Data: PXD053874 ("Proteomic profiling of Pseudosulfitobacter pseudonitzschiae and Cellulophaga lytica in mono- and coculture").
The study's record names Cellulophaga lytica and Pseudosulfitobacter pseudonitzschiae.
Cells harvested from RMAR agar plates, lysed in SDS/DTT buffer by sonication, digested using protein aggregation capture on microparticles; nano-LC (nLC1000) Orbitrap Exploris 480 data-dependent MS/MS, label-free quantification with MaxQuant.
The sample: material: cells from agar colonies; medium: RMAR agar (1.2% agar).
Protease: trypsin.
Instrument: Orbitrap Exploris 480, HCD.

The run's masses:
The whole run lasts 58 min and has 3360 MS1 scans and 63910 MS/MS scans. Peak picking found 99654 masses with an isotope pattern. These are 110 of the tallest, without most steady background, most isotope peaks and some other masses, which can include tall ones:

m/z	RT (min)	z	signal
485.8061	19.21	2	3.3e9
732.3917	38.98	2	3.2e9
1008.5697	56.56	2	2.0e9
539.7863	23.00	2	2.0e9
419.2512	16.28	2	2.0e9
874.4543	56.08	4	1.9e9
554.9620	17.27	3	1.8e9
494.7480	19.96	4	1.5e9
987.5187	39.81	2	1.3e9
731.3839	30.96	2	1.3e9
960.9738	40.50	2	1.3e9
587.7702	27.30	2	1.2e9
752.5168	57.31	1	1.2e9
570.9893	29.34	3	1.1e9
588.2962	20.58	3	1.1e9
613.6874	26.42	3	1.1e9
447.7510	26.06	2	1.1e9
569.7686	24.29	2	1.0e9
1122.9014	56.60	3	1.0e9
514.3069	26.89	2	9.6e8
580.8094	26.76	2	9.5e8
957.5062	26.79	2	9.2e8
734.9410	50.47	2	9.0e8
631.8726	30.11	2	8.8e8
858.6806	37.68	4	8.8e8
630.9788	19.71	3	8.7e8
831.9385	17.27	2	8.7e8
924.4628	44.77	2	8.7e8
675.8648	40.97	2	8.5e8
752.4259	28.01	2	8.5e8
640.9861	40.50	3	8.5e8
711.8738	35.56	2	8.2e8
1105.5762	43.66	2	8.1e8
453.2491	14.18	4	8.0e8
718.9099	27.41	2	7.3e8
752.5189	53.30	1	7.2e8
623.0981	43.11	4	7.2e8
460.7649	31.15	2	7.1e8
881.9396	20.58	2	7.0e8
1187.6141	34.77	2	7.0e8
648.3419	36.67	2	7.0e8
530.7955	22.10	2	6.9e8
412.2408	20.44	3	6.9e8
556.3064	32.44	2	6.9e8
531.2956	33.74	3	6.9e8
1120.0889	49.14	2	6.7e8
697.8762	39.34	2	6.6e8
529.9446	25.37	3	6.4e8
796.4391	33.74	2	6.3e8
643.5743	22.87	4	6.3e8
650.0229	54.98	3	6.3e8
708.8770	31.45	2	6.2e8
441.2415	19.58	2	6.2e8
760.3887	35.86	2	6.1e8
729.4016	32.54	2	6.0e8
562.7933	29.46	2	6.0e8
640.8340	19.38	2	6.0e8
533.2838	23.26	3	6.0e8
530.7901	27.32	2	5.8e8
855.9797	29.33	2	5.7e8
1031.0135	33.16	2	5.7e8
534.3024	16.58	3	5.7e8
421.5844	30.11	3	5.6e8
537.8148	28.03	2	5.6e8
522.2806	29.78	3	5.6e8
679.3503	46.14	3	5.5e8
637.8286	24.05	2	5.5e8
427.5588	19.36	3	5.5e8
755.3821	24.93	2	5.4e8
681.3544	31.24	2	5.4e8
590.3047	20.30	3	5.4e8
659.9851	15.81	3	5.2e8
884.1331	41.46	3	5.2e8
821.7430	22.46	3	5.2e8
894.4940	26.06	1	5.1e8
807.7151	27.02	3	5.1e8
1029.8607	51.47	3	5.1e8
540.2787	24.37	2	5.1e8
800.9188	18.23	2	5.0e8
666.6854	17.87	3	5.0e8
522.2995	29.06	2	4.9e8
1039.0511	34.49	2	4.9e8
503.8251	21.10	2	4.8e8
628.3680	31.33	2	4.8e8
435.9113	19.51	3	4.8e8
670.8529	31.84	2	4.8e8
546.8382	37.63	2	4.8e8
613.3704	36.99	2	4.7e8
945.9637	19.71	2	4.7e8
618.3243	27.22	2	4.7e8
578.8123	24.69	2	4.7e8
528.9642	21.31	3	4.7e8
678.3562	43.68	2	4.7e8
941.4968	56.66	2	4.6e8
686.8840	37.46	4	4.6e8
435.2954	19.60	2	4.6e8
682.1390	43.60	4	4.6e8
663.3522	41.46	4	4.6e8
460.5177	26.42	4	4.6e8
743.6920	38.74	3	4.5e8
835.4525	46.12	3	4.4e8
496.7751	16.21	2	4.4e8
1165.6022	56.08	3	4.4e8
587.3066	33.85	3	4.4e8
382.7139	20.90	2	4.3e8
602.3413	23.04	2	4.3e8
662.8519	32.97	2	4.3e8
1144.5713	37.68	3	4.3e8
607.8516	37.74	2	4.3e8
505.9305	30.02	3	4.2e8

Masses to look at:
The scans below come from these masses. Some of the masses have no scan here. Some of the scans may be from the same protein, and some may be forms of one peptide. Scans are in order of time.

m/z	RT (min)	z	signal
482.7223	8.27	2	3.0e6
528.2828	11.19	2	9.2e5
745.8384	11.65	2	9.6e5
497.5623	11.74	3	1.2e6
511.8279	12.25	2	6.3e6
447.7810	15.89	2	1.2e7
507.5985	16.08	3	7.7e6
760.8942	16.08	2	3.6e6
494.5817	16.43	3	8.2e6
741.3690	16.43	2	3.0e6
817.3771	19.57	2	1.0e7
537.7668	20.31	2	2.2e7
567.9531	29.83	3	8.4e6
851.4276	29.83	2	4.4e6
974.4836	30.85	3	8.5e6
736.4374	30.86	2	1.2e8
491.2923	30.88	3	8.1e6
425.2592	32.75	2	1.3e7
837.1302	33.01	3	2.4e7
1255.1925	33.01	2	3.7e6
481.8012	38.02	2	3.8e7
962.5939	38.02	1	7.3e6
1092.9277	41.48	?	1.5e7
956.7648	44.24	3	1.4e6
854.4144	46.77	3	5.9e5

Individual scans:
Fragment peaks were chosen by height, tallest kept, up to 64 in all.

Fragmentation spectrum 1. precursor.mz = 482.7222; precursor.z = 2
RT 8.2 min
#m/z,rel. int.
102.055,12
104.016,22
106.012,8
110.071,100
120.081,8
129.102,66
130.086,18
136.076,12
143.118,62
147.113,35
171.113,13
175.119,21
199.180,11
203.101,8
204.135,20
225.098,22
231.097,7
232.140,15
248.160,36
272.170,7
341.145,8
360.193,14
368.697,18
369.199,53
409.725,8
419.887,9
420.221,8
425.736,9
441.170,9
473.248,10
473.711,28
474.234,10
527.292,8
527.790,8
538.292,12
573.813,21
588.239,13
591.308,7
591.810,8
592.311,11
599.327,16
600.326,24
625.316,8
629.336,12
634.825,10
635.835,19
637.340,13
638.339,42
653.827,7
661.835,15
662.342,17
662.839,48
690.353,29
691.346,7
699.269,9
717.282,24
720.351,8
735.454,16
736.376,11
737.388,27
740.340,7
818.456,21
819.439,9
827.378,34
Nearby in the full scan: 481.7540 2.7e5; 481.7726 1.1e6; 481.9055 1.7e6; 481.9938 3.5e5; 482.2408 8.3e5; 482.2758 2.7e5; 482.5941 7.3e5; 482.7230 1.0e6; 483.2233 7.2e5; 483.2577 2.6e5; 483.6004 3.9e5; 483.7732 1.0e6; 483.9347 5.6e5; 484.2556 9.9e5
Candidate: HSDTFETK - 0.99
Protein: UDP-N-acetylglucosamine 2-epimerase (non-hydrolyzing) (Celly_1355, F0RHE1)
Annotated peaks: 102.055 is Imm-E, 110.071 is Imm-H, 120.081 is Imm-F, 129.102 is y1-H2O, 130.086 is y1-NH3, 147.113 is y1, 225.098 is b2, 248.160 is y2, 441.170 is b4, 473.711 is precursor-H2O 2+, 588.239 is b5, 625.316 is y5, 699.269 is b6-H2O, 717.282 is b6, 740.340 is y6, 827.378 is y7

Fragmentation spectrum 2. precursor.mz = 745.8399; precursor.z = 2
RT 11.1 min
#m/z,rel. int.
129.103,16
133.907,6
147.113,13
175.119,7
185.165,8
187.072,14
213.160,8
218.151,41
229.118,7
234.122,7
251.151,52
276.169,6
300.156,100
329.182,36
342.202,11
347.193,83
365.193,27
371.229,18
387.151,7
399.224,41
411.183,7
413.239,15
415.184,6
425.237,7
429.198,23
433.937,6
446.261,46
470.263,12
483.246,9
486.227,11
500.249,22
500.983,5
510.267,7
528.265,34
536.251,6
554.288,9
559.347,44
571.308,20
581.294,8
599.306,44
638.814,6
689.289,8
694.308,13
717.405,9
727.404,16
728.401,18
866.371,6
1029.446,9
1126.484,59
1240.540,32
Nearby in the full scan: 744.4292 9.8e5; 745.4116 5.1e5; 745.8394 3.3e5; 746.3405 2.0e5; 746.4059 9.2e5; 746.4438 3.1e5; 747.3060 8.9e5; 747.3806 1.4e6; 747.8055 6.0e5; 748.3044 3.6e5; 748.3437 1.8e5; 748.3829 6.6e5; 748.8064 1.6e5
Candidate: LHNPYGDGTSC[+71.0371]QK - 0.90
Protein: UDP-N-acetylglucosamine 2-epimerase (non-hydrolyzing) (Celly_1355, F0RHE1)
Annotated peaks: 129.103 is y1-H2O, 147.113 is y1, 251.151 is b2, 365.193 is b3, 536.251 is y4, 689.289 is y12 2+, 694.308 is y6, 866.371 is y8, 1029.446 is y9, 1126.484 is y10, 1240.540 is y11

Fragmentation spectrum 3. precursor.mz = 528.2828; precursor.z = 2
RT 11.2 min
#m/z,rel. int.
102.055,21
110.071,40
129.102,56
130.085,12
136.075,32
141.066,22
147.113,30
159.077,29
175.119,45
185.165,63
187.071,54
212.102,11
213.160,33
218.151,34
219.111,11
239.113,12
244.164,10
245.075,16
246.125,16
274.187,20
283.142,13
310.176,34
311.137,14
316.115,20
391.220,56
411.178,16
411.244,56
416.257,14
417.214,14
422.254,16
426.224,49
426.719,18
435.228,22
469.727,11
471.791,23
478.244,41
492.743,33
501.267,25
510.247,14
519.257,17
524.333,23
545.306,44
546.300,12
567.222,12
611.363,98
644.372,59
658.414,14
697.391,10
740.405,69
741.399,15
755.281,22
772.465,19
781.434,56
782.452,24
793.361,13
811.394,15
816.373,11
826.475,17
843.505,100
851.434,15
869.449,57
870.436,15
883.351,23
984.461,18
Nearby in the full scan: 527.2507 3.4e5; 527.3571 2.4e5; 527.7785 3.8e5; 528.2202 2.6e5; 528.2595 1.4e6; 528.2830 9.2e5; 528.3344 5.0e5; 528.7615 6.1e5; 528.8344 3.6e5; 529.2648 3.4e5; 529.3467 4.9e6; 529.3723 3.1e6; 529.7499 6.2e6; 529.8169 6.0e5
Candidate: VC[+71.0371]HVEAGLR as its M+1 isotope - 0.85
Protein: UDP-N-acetylglucosamine 2-epimerase (non-hydrolyzing) (Celly_1355, F0RHE1)
Annotated peaks: 102.055 is Imm-E, 110.071 is Imm-H, 175.119 is y1, 246.125 is a2, 391.220 is y7 2+, 411.178 is b3, 416.257 is y4, 469.727 is y8-NH3 2+, 478.244 is y8 2+, 510.247 is b4, 519.257 is precursor-NH3 2+, 545.306 is y5, 644.372 is y6, 781.434 is y7

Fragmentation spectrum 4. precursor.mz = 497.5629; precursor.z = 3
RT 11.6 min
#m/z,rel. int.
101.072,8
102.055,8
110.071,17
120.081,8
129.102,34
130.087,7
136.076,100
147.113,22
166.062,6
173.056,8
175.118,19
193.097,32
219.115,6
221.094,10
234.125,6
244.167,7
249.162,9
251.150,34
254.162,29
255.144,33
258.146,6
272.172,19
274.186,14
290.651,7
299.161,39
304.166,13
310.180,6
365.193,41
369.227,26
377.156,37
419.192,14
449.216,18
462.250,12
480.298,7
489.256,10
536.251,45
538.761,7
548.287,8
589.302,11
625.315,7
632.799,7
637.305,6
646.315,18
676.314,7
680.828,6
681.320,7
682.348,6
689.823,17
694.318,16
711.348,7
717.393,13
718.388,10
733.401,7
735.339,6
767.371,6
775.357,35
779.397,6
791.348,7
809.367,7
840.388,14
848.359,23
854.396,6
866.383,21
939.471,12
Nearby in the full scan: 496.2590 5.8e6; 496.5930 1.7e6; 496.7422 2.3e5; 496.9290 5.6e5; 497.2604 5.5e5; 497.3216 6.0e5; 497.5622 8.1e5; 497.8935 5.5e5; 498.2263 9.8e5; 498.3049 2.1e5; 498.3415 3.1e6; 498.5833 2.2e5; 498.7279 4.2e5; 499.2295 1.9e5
Same neutral mass as scan 2, in a different charge state. Recurring here: that scan's b2, b3, y1, y4, y6 and y8.
Candidate: LHNPYGDGTSC[+71.0371]QK - 0.90
Protein: UDP-N-acetylglucosamine 2-epimerase (non-hydrolyzing) (Celly_1355, F0RHE1)
Annotated peaks: 101.072 is Imm-Q, 110.071 is Imm-H, 129.102 is y1-H2O, 130.087 is y1-NH3, 136.076 is Imm-Y, 147.113 is y1, 251.150 is b2, 258.146 is y2-NH3, 365.193 is b3, 449.216 is y3, 462.250 is b4, 536.251 is y4, 625.315 is b5, 637.305 is y5, 676.314 is y6-H2O, 694.318 is y6, 791.348 is y7-H2O, 848.359 is y8-H2O, 854.396 is b8, 866.383 is y8

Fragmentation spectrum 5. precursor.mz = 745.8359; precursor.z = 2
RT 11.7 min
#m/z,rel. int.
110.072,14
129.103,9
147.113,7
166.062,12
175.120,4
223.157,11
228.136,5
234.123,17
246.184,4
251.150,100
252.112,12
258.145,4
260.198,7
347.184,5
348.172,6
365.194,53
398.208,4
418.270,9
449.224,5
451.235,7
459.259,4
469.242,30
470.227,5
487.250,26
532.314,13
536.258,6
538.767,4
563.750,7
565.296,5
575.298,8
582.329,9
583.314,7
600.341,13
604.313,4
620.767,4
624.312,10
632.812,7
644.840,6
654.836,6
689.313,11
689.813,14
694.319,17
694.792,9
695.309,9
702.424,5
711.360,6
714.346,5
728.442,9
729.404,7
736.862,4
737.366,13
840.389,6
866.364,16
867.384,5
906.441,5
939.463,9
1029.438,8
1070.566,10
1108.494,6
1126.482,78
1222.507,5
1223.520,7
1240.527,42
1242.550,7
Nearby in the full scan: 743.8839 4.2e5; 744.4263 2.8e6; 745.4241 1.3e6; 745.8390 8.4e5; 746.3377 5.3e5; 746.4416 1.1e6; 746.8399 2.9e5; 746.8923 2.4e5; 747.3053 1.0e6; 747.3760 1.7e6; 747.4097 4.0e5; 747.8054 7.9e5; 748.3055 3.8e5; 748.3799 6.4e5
The same precursor as scan 2. The peaks in common include scan 2's b3, y1, y4, y6, y8, y9, y10 and y11.
Candidate: LHNPYGDGTSC[+71.0371]QK - 0.90
Protein: UDP-N-acetylglucosamine 2-epimerase (non-hydrolyzing) (Celly_1355, F0RHE1)
Annotated peaks: 110.072 is Imm-H, 129.103 is y1-H2O, 147.113 is y1, 223.157 is a2, 251.150 is b2, 258.145 is y2-NH3, 347.184 is b3-H2O, 348.172 is b3-NH3, 365.194 is b3, 449.224 is y3, 536.258 is y4, 563.750 is y10 2+, 620.767 is y11 2+, 694.319 is y6, 866.364 is y8, 1029.438 is y9, 1126.482 is y10, 1222.507 is y11-H2O, 1223.520 is y11-NH3, 1240.527 is y11

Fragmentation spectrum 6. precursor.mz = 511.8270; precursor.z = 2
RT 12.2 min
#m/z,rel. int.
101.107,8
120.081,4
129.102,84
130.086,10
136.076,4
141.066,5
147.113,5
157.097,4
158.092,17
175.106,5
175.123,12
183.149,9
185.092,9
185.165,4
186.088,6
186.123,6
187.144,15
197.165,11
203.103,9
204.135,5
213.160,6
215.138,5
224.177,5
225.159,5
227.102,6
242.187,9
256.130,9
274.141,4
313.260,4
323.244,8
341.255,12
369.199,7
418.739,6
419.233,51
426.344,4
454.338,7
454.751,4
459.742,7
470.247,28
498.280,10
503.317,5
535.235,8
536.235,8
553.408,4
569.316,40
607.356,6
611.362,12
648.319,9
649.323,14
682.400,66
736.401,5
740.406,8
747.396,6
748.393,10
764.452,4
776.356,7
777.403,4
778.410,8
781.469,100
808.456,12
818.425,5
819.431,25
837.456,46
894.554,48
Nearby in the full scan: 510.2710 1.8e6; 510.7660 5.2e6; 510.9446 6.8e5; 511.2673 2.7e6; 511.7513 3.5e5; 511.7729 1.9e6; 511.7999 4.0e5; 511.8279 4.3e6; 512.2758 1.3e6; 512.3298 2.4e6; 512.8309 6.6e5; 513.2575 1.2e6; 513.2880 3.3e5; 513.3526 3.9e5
Candidate: KLVLVTGHR - 0.99
Protein: UDP-N-acetylglucosamine 2-epimerase (non-hydrolyzing) (Celly_1355, F0RHE1)
Annotated peaks: 101.107 is a1, 158.092 is y1-NH3, 185.165 is int(LV-CO), 213.160 is int(LV), 224.177 is b2-H2O, 225.159 is b2-NH3, 242.187 is b2, 313.260 is a3, 323.244 is b3-H2O, 341.255 is b3, 369.199 is y3, 426.344 is a4, 454.338 is b4, 470.247 is y4, 503.317 is precursor-NH3 2+, 553.408 is b5, 569.316 is y5, 682.400 is y6, 781.469 is y7, 894.554 is y8
Further peaks fit a co-eluting peptide: TTAVLSEDGK (2+), giving 147.113 is y1, 203.103 is b2, 204.135 is y2, 274.141 is b3, 535.235 is y5, 648.319 is y6, 818.425 is y8

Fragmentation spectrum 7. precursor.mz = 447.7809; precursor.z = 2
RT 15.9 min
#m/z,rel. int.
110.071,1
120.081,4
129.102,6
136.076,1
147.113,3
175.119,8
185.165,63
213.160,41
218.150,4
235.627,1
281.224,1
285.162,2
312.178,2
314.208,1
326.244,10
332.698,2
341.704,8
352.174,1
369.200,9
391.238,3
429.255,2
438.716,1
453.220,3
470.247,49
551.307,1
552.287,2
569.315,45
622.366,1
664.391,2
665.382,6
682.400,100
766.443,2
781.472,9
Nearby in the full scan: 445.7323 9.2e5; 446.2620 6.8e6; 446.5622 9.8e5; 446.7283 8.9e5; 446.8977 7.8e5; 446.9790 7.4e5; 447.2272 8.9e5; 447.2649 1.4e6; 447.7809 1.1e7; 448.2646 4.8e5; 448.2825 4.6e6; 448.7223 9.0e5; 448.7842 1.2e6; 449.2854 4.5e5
Against scan 6, the neutral mass is about 128.09 Da lighter. Shared peaks include scan 6's y3, y4, y5, y6 and y7. Moved by the same mass: that scan's b3 to 213.160 (b2 here), b4 to 326.244 (b3 here).
Candidate: LVLVTGHR - 0.99
Protein: UDP-N-acetylglucosamine 2-epimerase (non-hydrolyzing) (Celly_1355, F0RHE1)
Annotated peaks: 110.071 is Imm-H, 175.119 is y1, 185.165 is a2, 213.160 is b2, 235.627 is y4 2+, 285.162 is y5 2+, 312.178 is y2, 314.208 is int(LVT), 326.244 is b3, 332.698 is y6-H2O 2+, 341.704 is y6 2+, 352.174 is y3-NH3, 369.200 is y3, 391.238 is y7 2+, 453.220 is y4-NH3, 470.247 is y4, 551.307 is y5-H2O, 552.287 is y5-NH3, 569.315 is y5, 664.391 is y6-H2O, 682.400 is y6, 781.472 is y7

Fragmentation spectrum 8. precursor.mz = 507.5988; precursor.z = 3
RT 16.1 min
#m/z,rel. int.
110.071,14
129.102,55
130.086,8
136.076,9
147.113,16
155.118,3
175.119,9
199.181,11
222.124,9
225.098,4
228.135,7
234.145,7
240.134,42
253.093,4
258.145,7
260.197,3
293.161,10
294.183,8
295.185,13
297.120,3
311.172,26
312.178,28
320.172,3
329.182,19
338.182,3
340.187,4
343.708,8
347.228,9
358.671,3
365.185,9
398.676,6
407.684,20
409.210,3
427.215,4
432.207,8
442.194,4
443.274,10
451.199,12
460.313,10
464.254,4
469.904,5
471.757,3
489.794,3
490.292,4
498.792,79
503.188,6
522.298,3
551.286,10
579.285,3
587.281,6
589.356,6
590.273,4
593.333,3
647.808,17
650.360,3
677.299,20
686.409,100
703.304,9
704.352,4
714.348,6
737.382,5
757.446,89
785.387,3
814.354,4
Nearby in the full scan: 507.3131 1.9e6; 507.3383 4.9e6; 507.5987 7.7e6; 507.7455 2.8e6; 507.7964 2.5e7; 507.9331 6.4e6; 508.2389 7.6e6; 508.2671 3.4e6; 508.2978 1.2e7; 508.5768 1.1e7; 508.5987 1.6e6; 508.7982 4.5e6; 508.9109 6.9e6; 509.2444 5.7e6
Candidate: LLHDKEAYSVMSK - 0.99
Protein: UDP-N-acetylglucosamine 2-epimerase (non-hydrolyzing) (Celly_1355, F0RHE1)
Annotated peaks: 110.071 is Imm-H, 129.102 is y1-H2O, 130.086 is y1-NH3, 136.076 is Imm-Y, 147.113 is y1, 199.181 is a2, 234.145 is y2, 240.134 is b4 2+, 365.185 is y3, 432.207 is y11 3+, 464.254 is y4, 469.904 is y12 3+, 551.286 is y5, 579.285 is y10 2+, 647.808 is y11 2+, 704.352 is y12 2+, 714.348 is y6, 785.387 is y7
Further peaks fit a co-eluting peptide: EKAPELSIK (2+), giving 258.145 is b2, 260.197 is y2, 329.182 is b3, 347.228 is y3, 460.313 is y4, 589.356 is y5, 686.409 is y6, 757.446 is y7

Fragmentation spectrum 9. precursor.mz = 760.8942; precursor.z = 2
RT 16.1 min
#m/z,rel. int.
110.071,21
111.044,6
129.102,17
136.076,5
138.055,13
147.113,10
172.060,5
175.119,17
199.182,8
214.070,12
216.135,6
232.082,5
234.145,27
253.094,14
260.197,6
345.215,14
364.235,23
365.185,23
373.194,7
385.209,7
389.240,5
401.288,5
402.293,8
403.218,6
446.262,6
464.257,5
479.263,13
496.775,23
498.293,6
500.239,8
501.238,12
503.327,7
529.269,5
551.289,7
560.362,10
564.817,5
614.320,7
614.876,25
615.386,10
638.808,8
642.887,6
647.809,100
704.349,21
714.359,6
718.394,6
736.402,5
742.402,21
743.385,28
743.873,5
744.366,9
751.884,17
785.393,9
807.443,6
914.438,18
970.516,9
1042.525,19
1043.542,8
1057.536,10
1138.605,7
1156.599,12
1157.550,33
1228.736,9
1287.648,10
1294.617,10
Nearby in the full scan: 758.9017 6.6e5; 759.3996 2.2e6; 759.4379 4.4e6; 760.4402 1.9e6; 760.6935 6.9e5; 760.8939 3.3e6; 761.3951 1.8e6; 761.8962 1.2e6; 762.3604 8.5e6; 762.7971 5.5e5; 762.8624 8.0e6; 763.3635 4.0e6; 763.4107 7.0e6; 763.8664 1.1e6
Same neutral mass as scan 8, in a different charge state and at about the same time. Recurring here: that scan's y2, y3, y4, y5, y6, y7, y11 2+ and y12 2+.
Candidate: LLHDKEAYSVMSK - 0.99
Protein: UDP-N-acetylglucosamine 2-epimerase (non-hydrolyzing) (Celly_1355, F0RHE1)
Annotated peaks: 110.071 is Imm-H, 129.102 is y1-H2O, 136.076 is Imm-Y, 147.113 is y1, 199.182 is a2, 216.135 is y2-H2O, 234.145 is y2, 253.094 is int(HD), 364.235 is b3, 365.185 is y3, 464.257 is y4, 479.263 is b4, 529.269 is b9 2+, 551.289 is y5, 638.808 is y11-H2O 2+, 647.809 is y11 2+, 704.349 is y12 2+, 714.359 is y6, 718.394 is b6-H2O, 736.402 is b6, 751.884 is precursor-H2O 2+, 785.393 is y7, 807.443 is b7, 914.438 is y8, 970.516 is b8, 1042.525 is y9, 1057.536 is b9, 1138.605 is b10-H2O, 1156.599 is b10, 1157.550 is y10, 1287.648 is b11, 1294.617 is y11

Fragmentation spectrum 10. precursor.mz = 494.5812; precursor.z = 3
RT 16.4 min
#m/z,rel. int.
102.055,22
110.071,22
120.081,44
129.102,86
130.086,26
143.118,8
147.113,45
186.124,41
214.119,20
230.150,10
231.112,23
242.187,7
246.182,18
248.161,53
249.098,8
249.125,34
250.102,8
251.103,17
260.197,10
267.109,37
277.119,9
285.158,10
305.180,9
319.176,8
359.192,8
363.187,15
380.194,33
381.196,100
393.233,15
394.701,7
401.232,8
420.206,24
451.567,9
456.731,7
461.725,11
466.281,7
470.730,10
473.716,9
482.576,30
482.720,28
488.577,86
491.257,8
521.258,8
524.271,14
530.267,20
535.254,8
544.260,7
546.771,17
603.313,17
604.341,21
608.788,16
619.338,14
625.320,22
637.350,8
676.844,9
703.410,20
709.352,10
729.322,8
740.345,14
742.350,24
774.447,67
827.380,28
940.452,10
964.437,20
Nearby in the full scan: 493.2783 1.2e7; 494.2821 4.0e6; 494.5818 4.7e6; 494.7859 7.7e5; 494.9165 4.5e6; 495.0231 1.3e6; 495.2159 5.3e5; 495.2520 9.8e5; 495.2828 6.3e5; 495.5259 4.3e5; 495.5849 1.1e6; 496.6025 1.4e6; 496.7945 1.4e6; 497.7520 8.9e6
Relative to scan 1, the neutral mass is about 517.29 Da heavier. The peaks in common include that scan's y1, y2, y5, y6 and y7.
Candidate: EFLKHSDTFETK - 0.99
Protein: UDP-N-acetylglucosamine 2-epimerase (non-hydrolyzing) (Celly_1355, F0RHE1)
Annotated peaks: 102.055 is a1, 110.071 is Imm-H, 120.081 is Imm-F, 129.102 is y1-H2O, 130.086 is y1-NH3, 147.113 is y1, 230.150 is y2-H2O, 242.187 is int(LK), 248.161 is y2, 249.125 is a2, 277.119 is b2, 319.176 is b5-H2O 2+, 359.192 is y3-H2O, 363.187 is b6-NH3 2+, 420.206 is b7-H2O 2+, 451.567 is y11 3+, 466.281 is int(LKHS), 470.730 is b8-H2O 2+, 473.716 is y8-H2O 2+, 482.720 is y8 2+, 488.577 is precursor-H2O 3+, 524.271 is y4, 544.260 is b9-H2O 2+, 546.771 is y9 2+, 603.313 is y10 2+, 608.788 is b10-H2O 2+, 625.320 is y5, 637.350 is b5-H2O, 676.844 is y11 2+, 740.345 is y6, 827.380 is y7, 940.452 is b8-H2O, 964.437 is y8

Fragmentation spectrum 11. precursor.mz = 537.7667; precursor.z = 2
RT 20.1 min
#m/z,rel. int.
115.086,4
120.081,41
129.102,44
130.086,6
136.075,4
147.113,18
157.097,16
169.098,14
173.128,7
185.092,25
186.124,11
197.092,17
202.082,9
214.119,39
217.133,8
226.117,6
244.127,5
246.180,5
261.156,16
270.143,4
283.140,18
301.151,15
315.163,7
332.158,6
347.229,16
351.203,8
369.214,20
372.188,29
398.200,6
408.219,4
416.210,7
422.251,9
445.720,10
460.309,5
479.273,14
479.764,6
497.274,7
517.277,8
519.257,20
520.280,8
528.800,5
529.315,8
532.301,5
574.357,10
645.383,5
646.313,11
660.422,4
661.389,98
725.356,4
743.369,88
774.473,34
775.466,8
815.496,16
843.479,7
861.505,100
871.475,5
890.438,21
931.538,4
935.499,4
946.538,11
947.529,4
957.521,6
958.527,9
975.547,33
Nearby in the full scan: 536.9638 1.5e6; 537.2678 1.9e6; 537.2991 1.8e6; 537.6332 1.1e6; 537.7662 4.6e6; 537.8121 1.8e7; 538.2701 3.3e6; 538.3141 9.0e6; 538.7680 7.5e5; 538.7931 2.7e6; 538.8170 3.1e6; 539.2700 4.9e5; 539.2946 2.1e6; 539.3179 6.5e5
Candidate: SPFPEEVNR - 0.99
Protein: UDP-N-acetylglucosamine 2-epimerase (non-hydrolyzing) (Celly_1355, F0RHE1)
Annotated peaks: 120.081 is Imm-F, 157.097 is a2, 185.092 is b2, 332.158 is b3, 372.188 is y6 2+, 445.720 is y7 2+, 517.277 is y4, 646.313 is y5, 725.356 is y6-H2O, 743.369 is y6, 890.438 is y7
Further peaks fit a co-eluting peptide: VNSISNITVK (2+), giving 147.113 is y1, 214.119 is b2, 246.180 is y2, 301.151 is b3, 347.229 is y3, 574.357 is y5, 661.389 is y6, 774.473 is y7, 861.505 is y8, 975.547 is y9

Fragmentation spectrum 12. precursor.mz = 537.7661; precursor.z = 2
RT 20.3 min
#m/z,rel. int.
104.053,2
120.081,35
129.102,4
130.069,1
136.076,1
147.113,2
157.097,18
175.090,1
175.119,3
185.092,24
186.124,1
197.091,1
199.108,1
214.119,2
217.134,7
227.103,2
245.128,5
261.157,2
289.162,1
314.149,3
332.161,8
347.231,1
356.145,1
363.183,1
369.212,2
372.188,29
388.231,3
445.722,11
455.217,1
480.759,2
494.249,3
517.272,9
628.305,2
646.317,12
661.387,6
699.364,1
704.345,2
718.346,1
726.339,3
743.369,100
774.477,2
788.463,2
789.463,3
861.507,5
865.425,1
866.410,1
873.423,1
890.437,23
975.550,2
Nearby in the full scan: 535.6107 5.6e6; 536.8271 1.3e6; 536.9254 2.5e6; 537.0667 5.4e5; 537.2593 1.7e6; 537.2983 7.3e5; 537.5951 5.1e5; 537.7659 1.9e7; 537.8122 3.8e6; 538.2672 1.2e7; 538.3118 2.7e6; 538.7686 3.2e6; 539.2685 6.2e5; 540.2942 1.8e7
Same precursor as scan 11 and at about the same time. Shared peaks include that scan's b2, b3, y4, y5, y6, y6 2+, y7 and y7 2+.
Candidate: SPFPEEVNR - 0.99
Protein: UDP-N-acetylglucosamine 2-epimerase (non-hydrolyzing) (Celly_1355, F0RHE1)
Annotated peaks: 120.081 is Imm-F, 157.097 is a2, 175.119 is y1, 185.092 is b2, 199.108 is int(PE-CO), 217.134 is int(PF-CO), 227.103 is int(PE), 245.128 is int(PF), 289.162 is y2, 314.149 is b3-H2O, 332.161 is b3, 356.145 is int(PEE), 363.183 is y6-H2O 2+, 372.188 is y6 2+, 388.231 is y3, 445.722 is y7 2+, 455.217 is int(PEEV), 494.249 is y8 2+, 517.272 is y4, 628.305 is y5-H2O, 646.317 is y5, 726.339 is y6-NH3, 743.369 is y6, 890.437 is y7
Further peaks fit a co-eluting peptide: VNSISNITVK (2+), giving 147.113 is y1, 214.119 is b2, 347.231 is y3, 661.387 is y6, 774.477 is y7, 861.507 is y8, 975.550 is y9

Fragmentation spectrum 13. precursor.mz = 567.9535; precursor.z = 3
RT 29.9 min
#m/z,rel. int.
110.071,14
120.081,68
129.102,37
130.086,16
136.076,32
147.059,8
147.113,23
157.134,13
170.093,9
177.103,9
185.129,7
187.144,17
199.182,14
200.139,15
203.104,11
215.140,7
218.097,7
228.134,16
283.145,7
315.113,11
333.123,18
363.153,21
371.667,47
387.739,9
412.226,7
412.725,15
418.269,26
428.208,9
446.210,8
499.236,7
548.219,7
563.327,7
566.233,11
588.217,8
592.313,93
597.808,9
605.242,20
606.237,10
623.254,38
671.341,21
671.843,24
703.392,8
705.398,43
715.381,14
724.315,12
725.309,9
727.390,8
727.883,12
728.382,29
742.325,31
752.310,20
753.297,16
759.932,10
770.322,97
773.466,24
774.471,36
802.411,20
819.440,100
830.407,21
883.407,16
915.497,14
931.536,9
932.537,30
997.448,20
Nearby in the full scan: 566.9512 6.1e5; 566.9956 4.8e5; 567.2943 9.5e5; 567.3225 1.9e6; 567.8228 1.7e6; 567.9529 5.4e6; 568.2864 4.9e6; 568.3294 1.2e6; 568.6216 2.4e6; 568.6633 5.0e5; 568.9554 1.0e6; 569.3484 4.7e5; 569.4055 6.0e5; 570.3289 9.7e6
Candidate: ENHGQGFINIC[+71.0371]SALK - 0.90
Protein: UDP-N-acetylglucosamine 2-epimerase (non-hydrolyzing) (Celly_1355, F0RHE1)
Annotated peaks: 110.071 is Imm-H, 120.081 is Imm-F, 129.102 is y1-H2O, 130.086 is y1-NH3, 147.113 is y1, 157.134 is int(AL-CO), 185.129 is int(AL), 200.139 is int(IN-CO), 228.134 is int(IN), 315.113 is int(C[+71.0371]SA-H2O), 333.123 is int(C[+71.0371]SA), 418.269 is y4, 446.210 is int(IC[+71.0371]SA), 548.219 is b5-H2O, 566.233 is b5, 592.313 is y5, 605.242 is b6-H2O, 623.254 is b6, 705.398 is y6, 742.325 is a7, 752.310 is b7-H2O, 753.297 is b7-NH3, 770.322 is b7, 802.411 is y7-NH3, 819.440 is y7, 883.407 is b8, 915.497 is y8-NH3, 997.448 is b9

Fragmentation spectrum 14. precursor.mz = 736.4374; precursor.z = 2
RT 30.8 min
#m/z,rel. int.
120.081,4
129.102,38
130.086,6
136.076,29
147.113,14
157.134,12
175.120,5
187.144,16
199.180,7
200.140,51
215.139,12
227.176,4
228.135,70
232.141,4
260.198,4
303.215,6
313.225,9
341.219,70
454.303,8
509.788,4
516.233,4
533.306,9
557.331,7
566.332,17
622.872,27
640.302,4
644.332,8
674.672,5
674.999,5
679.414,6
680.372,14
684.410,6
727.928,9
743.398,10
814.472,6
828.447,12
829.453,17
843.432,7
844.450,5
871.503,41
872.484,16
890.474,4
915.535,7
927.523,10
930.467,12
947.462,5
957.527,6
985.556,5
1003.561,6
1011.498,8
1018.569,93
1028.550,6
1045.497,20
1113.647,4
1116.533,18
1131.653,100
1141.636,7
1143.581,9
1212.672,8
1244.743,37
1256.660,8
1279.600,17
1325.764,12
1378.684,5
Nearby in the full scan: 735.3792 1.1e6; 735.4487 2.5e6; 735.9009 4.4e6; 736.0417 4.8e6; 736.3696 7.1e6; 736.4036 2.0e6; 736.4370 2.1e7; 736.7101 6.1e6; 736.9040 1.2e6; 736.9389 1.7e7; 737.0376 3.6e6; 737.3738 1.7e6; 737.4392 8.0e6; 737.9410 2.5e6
Candidate: NLIIFGTRPEAIK - 0.99
Protein: UDP-N-acetylglucosamine 2-epimerase (non-hydrolyzing) (Celly_1355, F0RHE1)
Annotated peaks: 120.081 is Imm-F, 129.102 is y1-H2O, 130.086 is y1-NH3, 147.113 is y1, 199.180 is int(LI-CO), 200.140 is a2, 227.176 is int(LI), 228.135 is b2, 260.198 is y2, 313.225 is a3, 341.219 is b3, 454.303 is b4, 509.788 is y9 2+, 557.331 is y5, 566.332 is y10 2+, 622.872 is y11 2+, 679.414 is y12 2+, 727.928 is precursor-NH3 2+, 814.472 is y7, 871.503 is y8, 915.535 is b8, 1018.569 is y9, 1113.647 is y10-H2O, 1131.653 is y10, 1141.636 is b10, 1212.672 is b11, 1244.743 is y11, 1325.764 is b12
Further peaks fit a co-eluting peptide: AIKSGELEVYADSYFTEKR (3+), giving 175.120 is y1, 303.215 is y2, 533.306 is y4, 680.372 is y5, 828.447 is b8, 843.432 is y6, 930.467 is y7, 1045.497 is y8, 1116.533 is y9, 1279.600 is y10

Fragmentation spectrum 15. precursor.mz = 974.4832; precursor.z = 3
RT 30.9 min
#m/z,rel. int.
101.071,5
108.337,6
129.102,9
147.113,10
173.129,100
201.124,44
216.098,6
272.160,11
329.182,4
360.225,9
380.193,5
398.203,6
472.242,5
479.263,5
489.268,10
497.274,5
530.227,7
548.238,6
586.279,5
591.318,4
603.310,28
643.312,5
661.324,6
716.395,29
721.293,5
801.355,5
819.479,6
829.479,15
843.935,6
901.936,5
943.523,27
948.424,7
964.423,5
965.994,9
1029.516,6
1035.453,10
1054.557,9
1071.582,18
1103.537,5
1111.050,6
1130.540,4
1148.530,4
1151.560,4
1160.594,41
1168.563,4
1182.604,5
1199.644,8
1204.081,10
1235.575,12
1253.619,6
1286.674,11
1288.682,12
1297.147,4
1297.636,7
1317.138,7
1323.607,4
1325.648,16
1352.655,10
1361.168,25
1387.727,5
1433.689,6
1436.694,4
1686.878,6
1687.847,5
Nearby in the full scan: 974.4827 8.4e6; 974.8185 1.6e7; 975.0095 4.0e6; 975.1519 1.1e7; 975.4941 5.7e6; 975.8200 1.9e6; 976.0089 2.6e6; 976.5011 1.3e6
Candidate: SIAGSVADYHFSPTTTSQQNLLNENVK - 0.99
Protein: UDP-N-acetylglucosamine 2-epimerase (non-hydrolyzing) (Celly_1355, F0RHE1)
Annotated peaks: 101.071 is Imm-Q, 129.102 is y1-H2O, 147.113 is y1, 173.129 is a2, 201.124 is b2, 216.098 is int(SQ), 272.160 is b3, 329.182 is b4, 360.225 is y3, 398.203 is b5-H2O, 472.242 is y4-NH3, 489.268 is y4, 497.274 is b6-H2O, 586.279 is y5-NH3, 591.318 is y10-H2O 2+, 603.310 is y5, 716.395 is y6, 829.479 is y7, 843.935 is y15 2+, 943.523 is y8, 1029.516 is y18 2+, 1054.557 is y9-NH3, 1071.582 is y9, 1103.537 is b21 2+, 1111.050 is y19 2+, 1130.540 is b11-H2O, 1148.530 is b11, 1151.560 is b22-NH3 2+, 1168.563 is y20 2+, 1182.604 is y10-NH3, 1199.644 is y10, 1204.081 is y21 2+, 1235.575 is b12, 1253.619 is y22 2+, 1286.674 is y11, 1297.147 is y23 2+, 1317.138 is y24-NH3 2+, 1325.648 is y24 2+, 1352.655 is y25-NH3 2+, 1361.168 is y25 2+, 1387.727 is y12, 1433.689 is b14, 1686.878 is y15

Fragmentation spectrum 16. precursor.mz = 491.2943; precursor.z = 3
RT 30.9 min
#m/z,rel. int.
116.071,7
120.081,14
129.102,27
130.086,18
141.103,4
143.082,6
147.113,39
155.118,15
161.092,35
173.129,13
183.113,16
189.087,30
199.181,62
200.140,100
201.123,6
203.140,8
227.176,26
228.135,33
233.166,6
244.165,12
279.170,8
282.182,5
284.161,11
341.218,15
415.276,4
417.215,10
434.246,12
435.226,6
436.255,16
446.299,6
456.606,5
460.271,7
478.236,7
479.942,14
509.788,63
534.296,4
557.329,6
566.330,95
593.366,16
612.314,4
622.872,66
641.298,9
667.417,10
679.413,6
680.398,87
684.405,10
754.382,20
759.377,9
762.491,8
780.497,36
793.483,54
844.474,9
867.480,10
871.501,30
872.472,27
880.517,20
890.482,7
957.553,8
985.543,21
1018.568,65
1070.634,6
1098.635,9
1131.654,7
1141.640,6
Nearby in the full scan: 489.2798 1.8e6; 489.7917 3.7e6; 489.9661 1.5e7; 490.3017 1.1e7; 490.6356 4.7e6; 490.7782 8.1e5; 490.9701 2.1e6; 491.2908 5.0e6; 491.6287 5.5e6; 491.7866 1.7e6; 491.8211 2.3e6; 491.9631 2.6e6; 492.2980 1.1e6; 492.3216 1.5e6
The same neutral mass as scan 14, in a different charge state and at about the same time. Shared peaks include scan 14's y5, y8, y9, y9 2+, y10, y10 2+, y11 2+ and y12 2+.
Candidate: NLIIFGTRPEAIK - 0.99
Protein: UDP-N-acetylglucosamine 2-epimerase (non-hydrolyzing) (Celly_1355, F0RHE1)
Annotated peaks: 120.081 is Imm-F, 129.102 is y1-H2O, 130.086 is y1-NH3, 147.113 is y1, 199.181 is int(LI-CO), 200.140 is a2, 227.176 is int(LI), 228.135 is b2, 279.170 is y5 2+, 341.218 is b3, 436.255 is y8 2+, 509.788 is y9 2+, 557.329 is y5, 566.330 is y10 2+, 622.872 is y11 2+, 679.413 is y12 2+, 871.501 is y8, 1018.568 is y9, 1131.654 is y10, 1141.640 is b10

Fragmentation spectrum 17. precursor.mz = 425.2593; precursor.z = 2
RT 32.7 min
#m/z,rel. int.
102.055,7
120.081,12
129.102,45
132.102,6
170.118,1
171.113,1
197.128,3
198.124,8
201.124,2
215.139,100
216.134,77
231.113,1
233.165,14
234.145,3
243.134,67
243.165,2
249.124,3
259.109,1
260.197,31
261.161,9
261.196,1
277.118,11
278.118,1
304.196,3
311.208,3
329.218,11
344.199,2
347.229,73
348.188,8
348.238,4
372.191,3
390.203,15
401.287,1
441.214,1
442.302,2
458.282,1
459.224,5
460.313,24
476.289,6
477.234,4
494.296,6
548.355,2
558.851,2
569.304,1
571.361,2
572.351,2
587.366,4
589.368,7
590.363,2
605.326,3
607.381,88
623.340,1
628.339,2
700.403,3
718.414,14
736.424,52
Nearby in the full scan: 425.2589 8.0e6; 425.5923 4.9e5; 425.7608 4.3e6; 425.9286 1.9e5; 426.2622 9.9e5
Candidate: IEFISKL - 0.99
Protein: UDP-N-acetylglucosamine 2-epimerase (non-hydrolyzing) (Celly_1355, F0RHE1)
Annotated peaks: 102.055 is Imm-E, 120.081 is Imm-F, 132.102 is y1, 198.124 is int(SK-H2O), 201.124 is int(IS), 215.139 is a2, 216.134 is int(SK), 233.165 is int(FI-CO), 243.134 is b2, 249.124 is int(EF-CO), 259.109 is int(EF-H2O), 260.197 is y2, 261.161 is int(FI), 277.118 is int(EF), 304.196 is y5 2+, 329.218 is y3-H2O, 347.229 is y3, 372.191 is b3-H2O, 390.203 is b3, 442.302 is y4-H2O, 460.313 is y4, 476.289 is int(FISK), 477.234 is int(EFIS), 589.368 is y5-H2O, 607.381 is y5, 700.403 is b6-H2O, 718.414 is b6, 736.424 is y6

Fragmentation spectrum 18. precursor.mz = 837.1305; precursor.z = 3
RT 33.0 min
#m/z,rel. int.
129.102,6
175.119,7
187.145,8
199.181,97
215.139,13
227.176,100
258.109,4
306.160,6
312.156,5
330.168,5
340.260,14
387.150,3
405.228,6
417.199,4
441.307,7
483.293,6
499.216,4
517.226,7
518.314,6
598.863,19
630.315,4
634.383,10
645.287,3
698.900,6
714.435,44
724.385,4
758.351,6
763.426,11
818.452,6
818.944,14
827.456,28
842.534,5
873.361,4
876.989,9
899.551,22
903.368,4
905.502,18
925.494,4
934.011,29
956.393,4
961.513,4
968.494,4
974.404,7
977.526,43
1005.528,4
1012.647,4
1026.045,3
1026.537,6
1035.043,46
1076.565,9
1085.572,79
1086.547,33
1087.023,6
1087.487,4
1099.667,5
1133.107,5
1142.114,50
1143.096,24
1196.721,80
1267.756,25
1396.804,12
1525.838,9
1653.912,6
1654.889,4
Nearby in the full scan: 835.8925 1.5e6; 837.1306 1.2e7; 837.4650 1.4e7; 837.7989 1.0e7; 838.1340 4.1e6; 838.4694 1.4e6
Candidate: LIITDSGGVQEEAPSLGKPVLVMR - 0.99
Protein: UDP-N-acetylglucosamine 2-epimerase (non-hydrolyzing) (Celly_1355, F0RHE1)
Annotated peaks: 175.119 is y1, 187.145 is int(IT-CO), 199.181 is a2, 215.139 is int(IT), 227.176 is b2, 258.109 is int(QE), 306.160 is y2, 312.156 is int(ITD-H2O), 330.168 is int(ITD), 340.260 is b3, 387.150 is int(QEE), 405.228 is y3, 417.199 is int(ITDS), 441.307 is b4, 483.293 is int(PSLGK), 518.314 is y4, 598.863 is y11 2+, 634.383 is y12 2+, 698.900 is y13 2+, 714.435 is y6, 763.426 is y14 2+, 818.452 is y15-H2O 2+, 818.944 is y15-NH3 2+, 827.456 is y15 2+, 842.534 is y7, 876.989 is y16 2+, 899.551 is y8, 905.502 is y17 2+, 925.494 is y18-NH3 2+, 934.011 is y18 2+, 977.526 is y19 2+, 1026.045 is y20-H2O 2+, 1026.537 is y20-H2O 2+ M+1, 1035.043 is y20 2+, 1076.565 is y21-H2O 2+, 1085.572 is y21 2+, 1099.667 is y10, 1133.107 is y22-H2O 2+, 1142.114 is y22 2+, 1196.721 is y11, 1267.756 is y12, 1396.804 is y13, 1525.838 is y14, 1653.912 is y15

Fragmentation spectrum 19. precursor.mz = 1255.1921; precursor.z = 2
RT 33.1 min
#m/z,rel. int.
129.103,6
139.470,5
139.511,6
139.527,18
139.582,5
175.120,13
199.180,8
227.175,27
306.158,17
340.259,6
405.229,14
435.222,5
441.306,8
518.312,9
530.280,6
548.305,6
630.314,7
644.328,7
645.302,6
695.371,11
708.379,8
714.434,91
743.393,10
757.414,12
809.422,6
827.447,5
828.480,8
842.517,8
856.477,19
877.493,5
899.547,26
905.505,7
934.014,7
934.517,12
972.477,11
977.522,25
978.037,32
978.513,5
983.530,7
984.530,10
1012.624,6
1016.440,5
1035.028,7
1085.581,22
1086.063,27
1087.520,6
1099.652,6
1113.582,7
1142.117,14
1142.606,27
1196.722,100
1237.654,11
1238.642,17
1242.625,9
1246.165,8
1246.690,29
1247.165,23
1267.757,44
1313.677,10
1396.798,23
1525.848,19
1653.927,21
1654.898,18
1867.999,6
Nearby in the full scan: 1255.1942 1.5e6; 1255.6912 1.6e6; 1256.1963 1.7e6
Same neutral mass as scan 18, at another charge and at about the same time. The peaks in common include that scan's y15, y15 2+, y17 2+, y18 2+, y19 2+, y20 2+, y21 2+ and y22 2+.
Candidate: LIITDSGGVQEEAPSLGKPVLVMR - 0.99
Protein: UDP-N-acetylglucosamine 2-epimerase (non-hydrolyzing) (Celly_1355, F0RHE1)
Annotated peaks: 175.120 is y1, 199.180 is a2, 227.175 is b2, 306.158 is y2, 340.259 is b3, 405.229 is y3, 441.306 is b4, 518.312 is y4, 714.434 is y6, 757.414 is b8, 827.447 is y15 2+, 828.480 is a9, 842.517 is y7, 856.477 is b9, 899.547 is y8, 905.505 is y17 2+, 934.014 is y18 2+, 934.517 is y18 2+ M+1, 977.522 is y19 2+, 984.530 is b10, 1012.624 is y9, 1035.028 is y20 2+, 1085.581 is y21 2+, 1099.652 is y10, 1113.582 is b11, 1142.117 is y22 2+, 1196.722 is y11, 1242.625 is b12, 1246.165 is precursor-H2O 2+, 1246.690 is precursor-NH3 2+, 1267.757 is y12, 1313.677 is b13, 1396.798 is y13, 1525.848 is y14, 1653.927 is y15

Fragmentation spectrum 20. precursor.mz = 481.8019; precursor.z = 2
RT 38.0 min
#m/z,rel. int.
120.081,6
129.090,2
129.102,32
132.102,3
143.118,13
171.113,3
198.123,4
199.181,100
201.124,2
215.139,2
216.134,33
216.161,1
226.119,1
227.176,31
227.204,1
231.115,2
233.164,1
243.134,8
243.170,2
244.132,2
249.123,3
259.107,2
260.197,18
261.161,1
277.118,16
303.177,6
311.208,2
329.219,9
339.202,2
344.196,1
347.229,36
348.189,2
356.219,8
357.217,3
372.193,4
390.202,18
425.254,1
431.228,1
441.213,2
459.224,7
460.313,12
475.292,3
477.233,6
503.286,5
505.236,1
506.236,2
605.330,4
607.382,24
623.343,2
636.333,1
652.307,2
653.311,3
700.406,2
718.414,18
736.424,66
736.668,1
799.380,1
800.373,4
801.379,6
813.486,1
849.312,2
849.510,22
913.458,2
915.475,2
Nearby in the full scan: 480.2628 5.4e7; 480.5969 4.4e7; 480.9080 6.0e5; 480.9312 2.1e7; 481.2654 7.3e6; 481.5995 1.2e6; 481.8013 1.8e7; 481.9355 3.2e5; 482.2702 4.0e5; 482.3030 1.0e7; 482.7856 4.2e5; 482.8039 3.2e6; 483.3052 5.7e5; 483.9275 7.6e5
Relative to scan 17, this peptide measures about 113.09 Da heavier. Shared peaks include scan 17's y1, y2, y3, y4, y5 and y6. Moved by the same mass: scan 17's b2 to 356.219 (b3 here), b3 to 503.286 (b4 here).
Candidate: IIEFISKL - 0.99
Protein: UDP-N-acetylglucosamine 2-epimerase (non-hydrolyzing) (Celly_1355, F0RHE1)
Annotated peaks: 120.081 is Imm-F, 132.102 is y1, 198.123 is int(SK-H2O), 199.181 is a2, 201.124 is int(IS), 215.139 is int(IE-CO), 216.134 is int(SK), 227.176 is b2, 233.164 is int(FI-CO), 243.134 is int(IE), 243.170 is y2-NH3, 249.123 is int(EF-CO), 259.107 is int(EF-H2O), 260.197 is y2, 261.161 is int(FI), 277.118 is int(EF), 329.219 is y3-H2O, 347.229 is y3, 348.189 is int(FIS), 356.219 is b3, 372.193 is int(IEF-H2O), 390.202 is int(IEF), 425.254 is y7 2+, 460.313 is y4, 475.292 is a4, 477.233 is int(EFIS), 503.286 is b4, 607.382 is y5, 718.414 is y6-H2O, 736.424 is y6, 813.486 is b7-H2O, 849.510 is y7

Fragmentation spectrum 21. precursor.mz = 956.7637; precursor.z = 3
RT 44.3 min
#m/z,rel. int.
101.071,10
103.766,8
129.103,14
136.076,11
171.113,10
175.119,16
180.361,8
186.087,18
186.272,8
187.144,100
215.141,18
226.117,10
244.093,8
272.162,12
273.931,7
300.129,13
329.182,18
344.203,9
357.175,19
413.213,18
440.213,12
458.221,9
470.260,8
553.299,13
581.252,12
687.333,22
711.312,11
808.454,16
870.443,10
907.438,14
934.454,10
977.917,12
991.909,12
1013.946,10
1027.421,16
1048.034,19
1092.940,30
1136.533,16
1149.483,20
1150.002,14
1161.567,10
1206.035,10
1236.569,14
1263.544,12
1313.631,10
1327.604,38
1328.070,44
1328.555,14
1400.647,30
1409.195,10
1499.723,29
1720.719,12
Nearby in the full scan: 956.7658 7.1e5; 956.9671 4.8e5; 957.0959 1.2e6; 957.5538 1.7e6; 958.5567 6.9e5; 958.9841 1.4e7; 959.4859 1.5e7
Candidate: no reliable match

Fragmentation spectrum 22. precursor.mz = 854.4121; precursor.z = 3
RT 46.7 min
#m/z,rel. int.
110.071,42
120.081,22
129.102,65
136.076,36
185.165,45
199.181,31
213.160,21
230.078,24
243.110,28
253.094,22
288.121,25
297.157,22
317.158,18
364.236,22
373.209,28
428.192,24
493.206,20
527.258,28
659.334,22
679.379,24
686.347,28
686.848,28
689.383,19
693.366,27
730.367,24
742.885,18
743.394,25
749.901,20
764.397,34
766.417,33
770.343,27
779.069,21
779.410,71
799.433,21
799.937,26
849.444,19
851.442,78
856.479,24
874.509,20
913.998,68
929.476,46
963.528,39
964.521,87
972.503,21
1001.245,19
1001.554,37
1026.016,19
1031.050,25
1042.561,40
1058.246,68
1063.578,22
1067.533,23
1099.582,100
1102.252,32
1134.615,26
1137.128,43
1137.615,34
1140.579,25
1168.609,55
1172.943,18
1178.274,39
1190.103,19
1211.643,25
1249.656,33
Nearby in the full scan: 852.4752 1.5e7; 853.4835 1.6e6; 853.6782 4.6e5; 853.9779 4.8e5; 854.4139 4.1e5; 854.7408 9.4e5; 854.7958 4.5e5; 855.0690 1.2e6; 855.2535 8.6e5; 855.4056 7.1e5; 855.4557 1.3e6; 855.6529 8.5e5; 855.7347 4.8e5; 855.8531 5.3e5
Candidate: unassigned

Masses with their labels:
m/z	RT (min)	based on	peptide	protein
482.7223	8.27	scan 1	HSDTFETK	UDP-N-acetylglucosamine 2-epimerase (non-hydrolyzing) (F0RHE1)
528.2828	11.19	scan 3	VC[+71.0371]HVEAGLR as its M+1 isotope	UDP-N-acetylglucosamine 2-epimerase (non-hydrolyzing) (F0RHE1)
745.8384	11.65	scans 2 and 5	LHNPYGDGTSC[+71.0371]QK	UDP-N-acetylglucosamine 2-epimerase (non-hydrolyzing) (F0RHE1)
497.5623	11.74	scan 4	LHNPYGDGTSC[+71.0371]QK	UDP-N-acetylglucosamine 2-epimerase (non-hydrolyzing) (F0RHE1)
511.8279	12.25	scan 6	KLVLVTGHR	UDP-N-acetylglucosamine 2-epimerase (non-hydrolyzing) (F0RHE1)
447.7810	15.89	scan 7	LVLVTGHR	UDP-N-acetylglucosamine 2-epimerase (non-hydrolyzing) (F0RHE1)
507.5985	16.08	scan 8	LLHDKEAYSVMSK	UDP-N-acetylglucosamine 2-epimerase (non-hydrolyzing) (F0RHE1)
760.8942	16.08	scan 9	LLHDKEAYSVMSK	UDP-N-acetylglucosamine 2-epimerase (non-hydrolyzing) (F0RHE1)
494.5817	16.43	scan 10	EFLKHSDTFETK	UDP-N-acetylglucosamine 2-epimerase (non-hydrolyzing) (F0RHE1)
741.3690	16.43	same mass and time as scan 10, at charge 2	EFLKHSDTFETK	UDP-N-acetylglucosamine 2-epimerase (non-hydrolyzing) (F0RHE1)
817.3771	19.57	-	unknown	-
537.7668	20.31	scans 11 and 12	SPFPEEVNR	UDP-N-acetylglucosamine 2-epimerase (non-hydrolyzing) (F0RHE1)
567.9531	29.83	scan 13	ENHGQGFINIC[+71.0371]SALK	UDP-N-acetylglucosamine 2-epimerase (non-hydrolyzing) (F0RHE1)
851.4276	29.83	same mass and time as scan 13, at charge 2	ENHGQGFINIC[+71.0371]SALK	UDP-N-acetylglucosamine 2-epimerase (non-hydrolyzing) (F0RHE1)
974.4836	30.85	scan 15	SIAGSVADYHFSPTTTSQQNLLNENVK	UDP-N-acetylglucosamine 2-epimerase (non-hydrolyzing) (F0RHE1)
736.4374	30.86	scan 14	NLIIFGTRPEAIK	UDP-N-acetylglucosamine 2-epimerase (non-hydrolyzing) (F0RHE1)
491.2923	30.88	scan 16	NLIIFGTRPEAIK	UDP-N-acetylglucosamine 2-epimerase (non-hydrolyzing) (F0RHE1)
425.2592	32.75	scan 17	IEFISKL	UDP-N-acetylglucosamine 2-epimerase (non-hydrolyzing) (F0RHE1)
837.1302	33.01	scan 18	LIITDSGGVQEEAPSLGKPVLVMR	UDP-N-acetylglucosamine 2-epimerase (non-hydrolyzing) (F0RHE1)
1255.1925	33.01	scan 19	LIITDSGGVQEEAPSLGKPVLVMR	UDP-N-acetylglucosamine 2-epimerase (non-hydrolyzing) (F0RHE1)
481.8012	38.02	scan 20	IIEFISKL	UDP-N-acetylglucosamine 2-epimerase (non-hydrolyzing) (F0RHE1)
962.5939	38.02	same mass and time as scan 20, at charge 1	IIEFISKL	UDP-N-acetylglucosamine 2-epimerase (non-hydrolyzing) (F0RHE1)
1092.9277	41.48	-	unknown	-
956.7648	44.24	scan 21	unknown	-
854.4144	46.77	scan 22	unknown	-

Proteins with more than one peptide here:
- Scans 1, 2, 3, 4, 5, 6, 7, 8, 9, 10, 11, 12, 13, 14, 15, 16, 17, 18, 19 and 20: 14 peptides of UDP-N-acetylglucosamine 2-epimerase (non-hydrolyzing) (Celly_1355, F0RHE1). These scans cover residues 4-16, 23-34, 115-123, 129-164, 208-216, 218-232, 287-310 and 341-374 of its 374 residues.